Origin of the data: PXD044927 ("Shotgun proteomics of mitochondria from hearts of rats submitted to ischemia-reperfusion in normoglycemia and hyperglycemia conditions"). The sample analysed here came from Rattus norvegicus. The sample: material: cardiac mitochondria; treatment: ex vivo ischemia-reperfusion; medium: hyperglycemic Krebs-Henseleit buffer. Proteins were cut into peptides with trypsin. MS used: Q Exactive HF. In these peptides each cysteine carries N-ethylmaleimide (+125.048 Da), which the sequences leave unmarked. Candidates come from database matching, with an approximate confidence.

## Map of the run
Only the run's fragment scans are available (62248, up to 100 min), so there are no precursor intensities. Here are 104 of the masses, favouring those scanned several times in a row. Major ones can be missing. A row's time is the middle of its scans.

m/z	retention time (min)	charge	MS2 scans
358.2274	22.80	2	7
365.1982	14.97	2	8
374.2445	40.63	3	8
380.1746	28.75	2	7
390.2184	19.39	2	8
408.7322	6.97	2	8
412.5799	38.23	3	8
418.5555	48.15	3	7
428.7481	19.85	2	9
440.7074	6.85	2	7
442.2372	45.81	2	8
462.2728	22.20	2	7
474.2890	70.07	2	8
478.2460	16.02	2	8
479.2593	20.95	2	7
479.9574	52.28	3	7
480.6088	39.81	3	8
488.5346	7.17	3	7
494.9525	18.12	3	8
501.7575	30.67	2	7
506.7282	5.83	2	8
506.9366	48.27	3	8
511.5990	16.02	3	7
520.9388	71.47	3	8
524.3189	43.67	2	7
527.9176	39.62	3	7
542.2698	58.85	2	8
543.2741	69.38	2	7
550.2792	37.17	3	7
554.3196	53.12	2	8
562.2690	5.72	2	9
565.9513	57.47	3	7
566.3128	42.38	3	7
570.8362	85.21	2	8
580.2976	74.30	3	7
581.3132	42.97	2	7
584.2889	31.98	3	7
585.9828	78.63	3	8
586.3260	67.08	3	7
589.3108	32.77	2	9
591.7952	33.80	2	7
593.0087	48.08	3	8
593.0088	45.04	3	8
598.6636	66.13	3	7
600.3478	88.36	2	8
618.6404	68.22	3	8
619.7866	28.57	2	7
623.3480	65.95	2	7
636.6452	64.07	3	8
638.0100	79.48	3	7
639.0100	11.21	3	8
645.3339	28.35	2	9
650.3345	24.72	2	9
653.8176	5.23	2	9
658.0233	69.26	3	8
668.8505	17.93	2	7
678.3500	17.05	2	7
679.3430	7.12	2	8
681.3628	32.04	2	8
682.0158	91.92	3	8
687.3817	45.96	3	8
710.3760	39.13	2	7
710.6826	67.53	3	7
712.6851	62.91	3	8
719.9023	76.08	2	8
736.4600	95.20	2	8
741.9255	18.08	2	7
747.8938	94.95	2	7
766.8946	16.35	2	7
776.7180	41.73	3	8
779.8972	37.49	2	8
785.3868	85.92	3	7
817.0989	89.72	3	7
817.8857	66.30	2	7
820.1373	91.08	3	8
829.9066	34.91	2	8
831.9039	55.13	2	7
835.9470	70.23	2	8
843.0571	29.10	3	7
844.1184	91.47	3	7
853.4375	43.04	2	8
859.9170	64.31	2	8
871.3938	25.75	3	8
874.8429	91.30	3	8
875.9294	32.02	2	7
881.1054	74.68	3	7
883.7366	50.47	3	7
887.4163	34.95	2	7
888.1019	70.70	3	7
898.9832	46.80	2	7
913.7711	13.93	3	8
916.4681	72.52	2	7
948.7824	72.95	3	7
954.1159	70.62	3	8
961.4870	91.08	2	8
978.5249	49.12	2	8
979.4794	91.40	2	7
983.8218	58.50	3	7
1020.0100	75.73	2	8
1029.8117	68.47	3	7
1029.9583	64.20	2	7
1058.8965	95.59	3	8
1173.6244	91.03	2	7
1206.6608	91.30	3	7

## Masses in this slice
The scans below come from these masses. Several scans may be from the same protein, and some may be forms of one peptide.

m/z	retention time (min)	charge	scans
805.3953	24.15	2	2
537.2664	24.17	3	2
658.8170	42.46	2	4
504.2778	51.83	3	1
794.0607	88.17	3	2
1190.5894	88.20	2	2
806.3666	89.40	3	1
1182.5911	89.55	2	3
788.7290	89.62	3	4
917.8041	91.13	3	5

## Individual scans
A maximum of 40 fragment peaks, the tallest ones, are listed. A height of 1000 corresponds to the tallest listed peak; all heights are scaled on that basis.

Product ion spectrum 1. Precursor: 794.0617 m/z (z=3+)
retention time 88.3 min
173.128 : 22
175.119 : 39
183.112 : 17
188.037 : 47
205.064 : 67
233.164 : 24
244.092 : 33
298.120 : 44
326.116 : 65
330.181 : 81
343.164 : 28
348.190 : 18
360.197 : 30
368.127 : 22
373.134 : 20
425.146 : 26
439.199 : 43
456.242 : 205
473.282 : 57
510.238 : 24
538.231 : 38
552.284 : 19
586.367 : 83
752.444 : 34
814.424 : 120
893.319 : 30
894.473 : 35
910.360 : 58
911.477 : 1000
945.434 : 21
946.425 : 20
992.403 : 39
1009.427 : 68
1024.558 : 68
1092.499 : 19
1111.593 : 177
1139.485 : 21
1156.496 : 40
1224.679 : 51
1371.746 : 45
Suggested sequence: GM[+15.9949]YGIENEVFLSLPCILNAR
Conf.: secure, 99%
Labelled peaks: 911.477: y7 | 456.242: y7^2+ | 1111.593: y9 | 814.424: y6 | 586.367: y5 | 330.181: int FLS-18 | 1024.558: y8 | 1009.427: b9 | 205.064: b2 | 326.116: int PC | 910.360: b8 | 473.282: y4 | 1224.679: y10 | 1371.746: y11 | 298.120: int PC-28 | 439.199: int LPC | 1156.496: b10 | 175.119: y1 | 992.403: b9-17 | 538.231: b5 | 244.092: int EN | 360.197: y3 | 425.146: b4 | 510.238: a5 | 368.127: b3 | 945.434: b9-64 | 373.134: int ENE | 1092.499: b10-64 | 552.284: int LPCI | 348.190: int FLS

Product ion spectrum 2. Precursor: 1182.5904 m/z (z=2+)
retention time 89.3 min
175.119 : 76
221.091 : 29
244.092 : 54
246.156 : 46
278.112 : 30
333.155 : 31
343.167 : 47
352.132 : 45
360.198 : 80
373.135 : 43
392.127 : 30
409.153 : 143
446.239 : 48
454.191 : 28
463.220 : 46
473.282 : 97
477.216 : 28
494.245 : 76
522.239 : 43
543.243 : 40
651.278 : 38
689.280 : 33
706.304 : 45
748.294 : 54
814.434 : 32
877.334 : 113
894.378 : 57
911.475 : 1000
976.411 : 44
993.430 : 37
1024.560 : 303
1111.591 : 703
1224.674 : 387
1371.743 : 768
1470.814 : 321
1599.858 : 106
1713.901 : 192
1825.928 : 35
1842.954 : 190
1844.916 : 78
Relative to scan 1, this peptide measures about 16.00 Da lighter. Shared peaks include scan 1's y1, y3, y4, y7, y8, y9, y10 and y11. Moved by the same mass: that scan's b3 to 352.132, b4 to 409.153, b5 to 522.239, b9 to 993.430.
Suggested sequence: GMYGIENEVFLSLPCILNAR
Conf.: secure, 99%
Labelled peaks: 911.475: y7 | 1371.743: y11 | 1111.591: y9 | 1224.674: y10 | 1470.814: y12 | 1024.560: y8 | 1713.901: y14 | 1842.954: y15 | 409.153: b4 | 877.334: b8-17 | 1599.858: y13 | 473.282: y4 | 360.198: y3 | 494.245: a5 | 175.119: y1 | 748.294: b7-17 | 244.092: int EN | 463.220: int YGIE | 246.156: y2 | 352.132: b3 | 976.411: b9-17 | 522.239: b5 | 373.135: int ENE | 651.278: b6 | 993.430: b9 | 1825.928: y15-17 | 221.091: int YG

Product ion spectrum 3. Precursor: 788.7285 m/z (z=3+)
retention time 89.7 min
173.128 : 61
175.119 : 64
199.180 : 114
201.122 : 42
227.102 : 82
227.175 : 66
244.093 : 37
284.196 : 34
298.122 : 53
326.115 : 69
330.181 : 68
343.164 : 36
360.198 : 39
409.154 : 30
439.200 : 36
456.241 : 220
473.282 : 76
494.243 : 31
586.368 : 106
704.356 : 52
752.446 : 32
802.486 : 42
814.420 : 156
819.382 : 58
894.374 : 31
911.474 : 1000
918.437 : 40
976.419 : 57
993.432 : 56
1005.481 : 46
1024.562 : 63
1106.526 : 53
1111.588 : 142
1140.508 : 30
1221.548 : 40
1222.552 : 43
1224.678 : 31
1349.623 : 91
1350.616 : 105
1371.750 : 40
Same neutral mass as scan 2, in a different charge state and at about the same time. Shared peaks include scan 2's y1, y3, y4, y7, y8, y9, y10 and y11.
Suggested sequence: GMYGIENEVFLSLPCILNAR
Conf.: secure, 99%
Labelled peaks: 911.474: y7 | 456.241: y7^2+ | 814.420: y6 | 1111.588: y9 | 586.368: y5 | 473.282: y4 | 326.115: int PC | 175.119: y1 | 1024.562: y8 | 173.128: int LS-28 | 976.419: b9-17 | 993.432: b9 | 298.122: int PC-28 | 201.122: int LS | 1371.750: y11 | 360.198: y3 | 244.093: int EN | 439.200: int LPC | 1224.678: y10 | 894.374: b8 | 409.154: b4 | 1140.508: b10
Likely interfering peptide: ILGADTSVDLEETGR, 2+, precursor 788.39. Ions: 227.175: b2 | 284.196: b3 | 704.356: y6 | 819.382: y7 | 1005.481: y9 | 1106.526: y10 | 1349.623: y13

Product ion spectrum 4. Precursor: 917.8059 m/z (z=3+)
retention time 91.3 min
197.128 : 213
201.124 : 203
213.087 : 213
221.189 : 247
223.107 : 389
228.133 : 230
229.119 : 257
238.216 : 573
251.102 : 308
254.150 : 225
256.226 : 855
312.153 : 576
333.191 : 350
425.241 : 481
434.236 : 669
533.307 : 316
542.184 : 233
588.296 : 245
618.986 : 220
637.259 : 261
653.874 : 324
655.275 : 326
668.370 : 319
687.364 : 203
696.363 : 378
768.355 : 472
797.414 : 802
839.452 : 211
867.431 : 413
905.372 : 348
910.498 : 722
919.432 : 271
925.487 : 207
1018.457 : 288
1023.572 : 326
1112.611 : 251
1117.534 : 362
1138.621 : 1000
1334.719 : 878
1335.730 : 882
Suggested sequence: YSPDCTIIVVSNPVDILTYVTWK
Conf.: secure, 99%
Labelled peaks: 1138.621: y9 | 1335.730: y11 isotope | 1334.719: y11 | 797.414: y6 | 910.498: y7 | 434.236: y3 | 312.153: int PVD | 425.241: int PVDI | 768.355: int PDCTII | 223.107: a2 | 696.363: y5 | 1117.534: b9 | 333.191: y2 | 905.372: b7 | 655.275: int PDCTI | 1023.572: y8 | 533.307: y4 | 251.102: b2 | 1018.457: b8 | 229.119: int DI | 197.128: int PV | 213.087: int PD | 201.124: int VT

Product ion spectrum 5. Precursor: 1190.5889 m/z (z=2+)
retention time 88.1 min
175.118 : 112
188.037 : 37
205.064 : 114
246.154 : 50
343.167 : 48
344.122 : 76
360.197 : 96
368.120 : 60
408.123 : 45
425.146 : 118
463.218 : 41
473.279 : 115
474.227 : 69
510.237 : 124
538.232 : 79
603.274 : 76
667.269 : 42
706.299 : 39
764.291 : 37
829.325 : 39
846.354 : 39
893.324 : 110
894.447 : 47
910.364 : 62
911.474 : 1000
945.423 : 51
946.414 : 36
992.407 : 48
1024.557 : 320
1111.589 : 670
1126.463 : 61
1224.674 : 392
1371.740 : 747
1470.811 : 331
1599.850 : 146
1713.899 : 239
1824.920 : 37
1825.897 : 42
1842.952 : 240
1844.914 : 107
The same neutral mass as scan 1, at another charge and at about the same time. The peaks in common include scan 1's y1, y3, y4, y7, y8, y9, y10 and y11.
Suggested sequence: GM[+15.9949]YGIENEVFLSLPCILNAR
Conf.: secure, 99%
Labelled peaks: 911.474: y7 | 1371.740: y11 | 1111.589: y9 | 1224.674: y10 | 1470.811: y12 | 1024.557: y8 | 1842.952: y15 | 1713.899: y14 | 1599.850: y13 | 510.237: a5 | 425.146: b4 | 473.279: y4 | 205.064: b2 | 175.118: y1 | 893.324: b8-17 | 360.197: y3 | 538.232: b5 | 603.274: b6-64 | 910.364: b8 | 945.423: b9-64 | 246.154: y2 | 343.167: y3-17 | 992.407: b9-17 | 894.447: y7-17 | 667.269: b6 | 1825.897: y15-17 | 463.218: int YGIE | 1824.920: y15-18 | 764.291: b7-17

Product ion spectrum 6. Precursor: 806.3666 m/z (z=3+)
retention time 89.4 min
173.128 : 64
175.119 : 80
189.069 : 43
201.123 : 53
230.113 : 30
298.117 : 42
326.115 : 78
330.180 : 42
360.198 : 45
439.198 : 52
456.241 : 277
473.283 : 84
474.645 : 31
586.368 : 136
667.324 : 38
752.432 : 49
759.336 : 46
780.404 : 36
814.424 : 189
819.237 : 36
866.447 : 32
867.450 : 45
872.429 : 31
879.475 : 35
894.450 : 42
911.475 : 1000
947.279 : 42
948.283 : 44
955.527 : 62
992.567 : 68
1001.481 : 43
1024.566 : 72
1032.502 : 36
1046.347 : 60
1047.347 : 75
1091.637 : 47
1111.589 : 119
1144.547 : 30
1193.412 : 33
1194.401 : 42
Against scan 2, this peptide measures about 52.91 Da heavier. Recurring here: that scan's y1, y3, y4, y7, y8 and y9. Moved by the same mass: scan 2's b9 to 1046.347.
Suggested sequence: GMYGIENEVFLSLPCILNAR + an iron(III) ion in place of three protons (+52.911 Da) (site open)
Conf.: probable, 90%
Labelled peaks: 911.475: y7 | 456.241: y7^2+ | 814.424: y6 | 586.368: y5 | 1111.589: y9 | 473.283: y4 | 175.119: y1 | 326.115: int PC | 1047.347: b9 isotope | 1024.566: y8 | 173.128: int LS-28 | 1046.347: b9 | 201.123: int LS | 439.198: int LPC | 360.198: y3 | 948.283: b8 isotope | 189.069: b2 | 947.279: b8 | 894.450: y7-17 | 1193.412: b10

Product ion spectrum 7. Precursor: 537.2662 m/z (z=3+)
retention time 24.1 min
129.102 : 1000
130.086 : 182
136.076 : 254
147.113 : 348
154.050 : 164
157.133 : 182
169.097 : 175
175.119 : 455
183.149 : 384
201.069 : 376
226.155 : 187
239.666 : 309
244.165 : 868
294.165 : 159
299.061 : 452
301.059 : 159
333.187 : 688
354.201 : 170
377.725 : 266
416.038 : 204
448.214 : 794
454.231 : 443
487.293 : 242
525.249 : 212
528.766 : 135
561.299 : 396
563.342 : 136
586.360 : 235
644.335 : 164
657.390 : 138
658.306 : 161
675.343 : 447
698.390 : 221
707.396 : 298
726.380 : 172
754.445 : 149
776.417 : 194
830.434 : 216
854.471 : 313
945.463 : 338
Suggested sequence: HRVIGSGCNLDSAR
Conf.: secure, 99%
Labelled peaks: 448.214: y4 | 333.187: y3 | 175.119: y1 | 675.343: y6 | 561.299: y5 | 707.396: b7 | 525.249: b9^2+ | 354.201: b7^2+ | 294.165: b2 | 563.342: b5

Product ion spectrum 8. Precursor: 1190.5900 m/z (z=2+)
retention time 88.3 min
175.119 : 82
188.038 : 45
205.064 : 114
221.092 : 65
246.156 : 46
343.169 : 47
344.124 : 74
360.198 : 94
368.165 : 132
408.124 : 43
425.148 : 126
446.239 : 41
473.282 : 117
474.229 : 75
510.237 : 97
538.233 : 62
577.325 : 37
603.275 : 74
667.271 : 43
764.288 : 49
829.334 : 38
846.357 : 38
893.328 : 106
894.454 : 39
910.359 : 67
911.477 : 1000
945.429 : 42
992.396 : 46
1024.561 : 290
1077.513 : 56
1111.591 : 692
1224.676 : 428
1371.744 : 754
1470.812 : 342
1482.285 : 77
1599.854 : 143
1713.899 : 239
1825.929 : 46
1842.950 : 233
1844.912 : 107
Same neutral mass as scan 1, at another charge and at about the same time. Shared peaks include that scan's y1, y3, y4, y7, y8, y9, y10 and y11.
Suggested sequence: GM[+15.9949]YGIENEVFLSLPCILNAR
Conf.: secure, 99%
Labelled peaks: 911.477: y7 | 1371.744: y11 | 1111.591: y9 | 1224.676: y10 | 1470.812: y12 | 1024.561: y8 | 1713.899: y14 | 1842.950: y15 | 1599.854: y13 | 425.148: b4 | 473.282: y4 | 205.064: b2 | 893.328: b8-17 | 510.237: a5 | 360.198: y3 | 175.119: y1 | 603.275: b6-64 | 910.359: b8 | 221.092: int YG | 538.233: b5 | 764.288: b7-17 | 343.169: y3-17 | 992.396: b9-17 | 246.156: y2 | 667.271: b6 | 945.429: b9-64 | 894.454: y7-17 | 846.357: b8-64

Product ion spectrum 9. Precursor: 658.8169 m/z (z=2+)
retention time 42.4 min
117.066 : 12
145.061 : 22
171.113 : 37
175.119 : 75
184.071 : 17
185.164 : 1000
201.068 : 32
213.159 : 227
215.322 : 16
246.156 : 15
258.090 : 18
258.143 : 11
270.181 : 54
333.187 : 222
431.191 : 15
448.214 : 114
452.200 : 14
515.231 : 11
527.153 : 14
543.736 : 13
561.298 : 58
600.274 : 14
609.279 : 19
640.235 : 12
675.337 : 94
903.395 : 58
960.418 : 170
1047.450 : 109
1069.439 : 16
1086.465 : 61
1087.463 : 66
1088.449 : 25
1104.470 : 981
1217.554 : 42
Relative to scan 7, the neutral mass is about 293.16 Da lighter. Recurring here: that scan's y1, y3, y4, y5 and y6. Shifted by that mass: scan 7's b5 to 270.181 (b3 here).
Suggested sequence: VIGSGCNLDSAR
Conf.: secure, 99%
Labelled peaks: 185.164: a2 | 1104.470: y10 | 213.159: b2 | 333.187: y3 | 960.418: y8 | 448.214: y4 | 1047.450: y9 | 675.337: y6 | 175.119: y1 | 1087.463: y10-18 isotope | 1086.465: y10-18 | 561.298: y5 | 903.395: y7 | 270.181: b3 | 1217.554: y11 | 171.113: int IG | 145.061: int GS | 609.279: y11^2+ | 431.191: y4-17 | 246.156: y2 | 600.274: y11-18^2+ | 452.200: y7^2+ | 543.736: y10-18^2+ | 117.066: int GS-28 | 258.143: int IGS

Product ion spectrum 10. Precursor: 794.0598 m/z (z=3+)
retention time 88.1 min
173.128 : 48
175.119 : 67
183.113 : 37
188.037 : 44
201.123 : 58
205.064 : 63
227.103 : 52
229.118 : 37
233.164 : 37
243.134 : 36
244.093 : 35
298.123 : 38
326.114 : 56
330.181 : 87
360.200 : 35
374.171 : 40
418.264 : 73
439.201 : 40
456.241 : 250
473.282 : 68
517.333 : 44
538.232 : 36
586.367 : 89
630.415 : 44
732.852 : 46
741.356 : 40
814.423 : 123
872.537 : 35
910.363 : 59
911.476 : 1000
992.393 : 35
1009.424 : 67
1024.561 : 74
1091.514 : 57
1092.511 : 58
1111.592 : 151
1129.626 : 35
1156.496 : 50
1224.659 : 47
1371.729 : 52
The same neutral mass as scan 5, in a different charge state and at about the same time. The peaks in common include scan 5's b5, b8, y1, y3, y4, y7, y8 and y9.
Suggested sequence: GM[+15.9949]YGIENEVFLSLPCILNAR
Conf.: secure, 99%
Labelled peaks: 911.476: y7 | 456.241: y7^2+ | 1111.592: y9 | 814.423: y6 | 586.367: y5 | 1024.561: y8 | 473.282: y4 | 175.119: y1 | 1009.424: b9 | 205.064: b2 | 910.363: b8 | 201.123: int LS | 326.114: int PC | 1156.496: b10 | 173.128: int LS-28 | 439.201: int LPC | 298.123: int PC-28 | 183.113: int LS-18 | 229.118: int EV | 243.134: int IE | 538.232: b5 | 360.200: y3 | 244.093: int EN | 992.393: b9-17

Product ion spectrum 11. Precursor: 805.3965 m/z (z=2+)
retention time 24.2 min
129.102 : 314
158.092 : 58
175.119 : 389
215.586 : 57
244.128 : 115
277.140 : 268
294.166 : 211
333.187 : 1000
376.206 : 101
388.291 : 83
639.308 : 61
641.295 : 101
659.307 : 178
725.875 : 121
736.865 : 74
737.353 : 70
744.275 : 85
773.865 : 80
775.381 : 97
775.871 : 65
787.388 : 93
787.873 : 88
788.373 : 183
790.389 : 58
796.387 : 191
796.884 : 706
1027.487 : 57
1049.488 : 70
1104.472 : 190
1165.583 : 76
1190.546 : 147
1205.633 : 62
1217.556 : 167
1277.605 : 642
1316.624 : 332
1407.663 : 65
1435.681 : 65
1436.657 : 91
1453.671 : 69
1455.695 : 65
Same neutral mass as scan 7, at another charge and at about the same time. Shared peaks include scan 7's b2, y1 and y3.
Suggested sequence: HRVIGSGCNLDSAR
Conf.: secure, 99%
Labelled peaks: 333.187: y3 | 796.884: precursor-17^2+ | 1277.605: b11 | 175.119: y1 | 1316.624: y12 | 277.140: b2-17 | 294.166: b2 | 796.387: precursor-18^2+ | 1104.472: y10 | 1217.556: y11 | 376.206: b3-17 | 736.865: y13^2+ | 1049.488: b9 | 1455.695: y13-17 | 1435.681: b13 | 639.308: b11^2+ | 158.092: y1-17

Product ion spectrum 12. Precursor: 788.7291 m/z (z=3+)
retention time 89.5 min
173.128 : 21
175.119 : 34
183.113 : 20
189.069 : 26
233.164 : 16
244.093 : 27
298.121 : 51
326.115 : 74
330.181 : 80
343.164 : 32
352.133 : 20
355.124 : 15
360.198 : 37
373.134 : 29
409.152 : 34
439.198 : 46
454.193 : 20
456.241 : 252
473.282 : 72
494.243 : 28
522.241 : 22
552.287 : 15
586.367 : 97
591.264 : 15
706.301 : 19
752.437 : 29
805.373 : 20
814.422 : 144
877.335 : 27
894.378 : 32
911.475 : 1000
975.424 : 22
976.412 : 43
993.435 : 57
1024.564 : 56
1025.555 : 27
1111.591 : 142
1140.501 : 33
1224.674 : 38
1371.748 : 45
The same neutral mass as scan 2, in a different charge state and at about the same time. Shared peaks include scan 2's y1, y3, y4, y7, y8, y9, y10 and y11.
Suggested sequence: GMYGIENEVFLSLPCILNAR
Conf.: secure, 99%
Labelled peaks: 911.475: y7 | 456.241: y7^2+ | 814.422: y6 | 1111.591: y9 | 586.367: y5 | 326.115: int PC | 473.282: y4 | 993.435: b9 | 1024.564: y8 | 298.121: int PC-28 | 439.198: int LPC | 1371.748: y11 | 976.412: b9-17 | 1224.674: y10 | 360.198: y3 | 175.119: y1 | 409.152: b4 | 1140.501: b10 | 343.164: int NEV | 373.134: int ENE | 494.243: a5 | 244.093: int EN | 877.335: b8-17 | 189.069: b2 | 975.424: b9-18 | 522.241: b5 | 352.133: b3 | 552.287: int LPCI | 355.124: int ENE-18

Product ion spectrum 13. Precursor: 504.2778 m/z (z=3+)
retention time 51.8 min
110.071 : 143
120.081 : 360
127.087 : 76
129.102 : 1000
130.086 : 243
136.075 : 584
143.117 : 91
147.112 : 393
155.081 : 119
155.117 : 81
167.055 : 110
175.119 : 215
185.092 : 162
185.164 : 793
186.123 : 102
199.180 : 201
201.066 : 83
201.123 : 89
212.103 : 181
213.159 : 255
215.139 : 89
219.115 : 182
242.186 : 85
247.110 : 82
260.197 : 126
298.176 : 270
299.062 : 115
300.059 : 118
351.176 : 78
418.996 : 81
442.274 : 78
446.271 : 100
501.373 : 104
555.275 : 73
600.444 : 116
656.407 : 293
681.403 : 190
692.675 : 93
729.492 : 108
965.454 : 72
Suggested sequence: M[+15.9949]VVDSAYEVIKLK
Conf.: secure, 99%
Labelled peaks: 129.102: y1-18 | 136.075: imm. Y | 147.112: y1 | 130.086: y1-17 | 219.115: a2 | 260.197: y2 | 600.444: y5 | 729.492: y6 | 501.373: y4 | 242.186: y2-18 | 247.110: b2 | 555.275: b6-64

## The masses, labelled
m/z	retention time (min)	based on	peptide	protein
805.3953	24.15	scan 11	HRVIGSGCNLDSAR	Ldhb
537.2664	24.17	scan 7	HRVIGSGCNLDSAR	Ldhb
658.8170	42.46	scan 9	VIGSGCNLDSAR	Ldhb (or a close relative)
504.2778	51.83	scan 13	M[+15.9949]VVDSAYEVIKLK	Ldhb
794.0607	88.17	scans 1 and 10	GM[+15.9949]YGIENEVFLSLPCILNAR	Ldhb
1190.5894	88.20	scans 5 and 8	GM[+15.9949]YGIENEVFLSLPCILNAR	Ldhb
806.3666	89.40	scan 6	GMYGIENEVFLSLPCILNAR plus an iron(III) ion in place of three protons (+52.911 Da), site not determined	Ldhb
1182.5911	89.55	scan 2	GMYGIENEVFLSLPCILNAR	Ldhb
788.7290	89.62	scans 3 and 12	GMYGIENEVFLSLPCILNAR	Ldhb
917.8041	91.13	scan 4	YSPDCTIIVVSNPVDILTYVTWK	Ldhb

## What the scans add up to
- Scans 1, 2, 3, 4, 5, 6, 7, 8, 9, 10, 11, 12 and 13: 5 peptides of L-lactate dehydrogenase B chain (Ldhb, P42123). These scans cover residues 128-150, 157-170, 234-246 and 280-299 of its 334 residues. 1 of the peptides could also come from a close relative.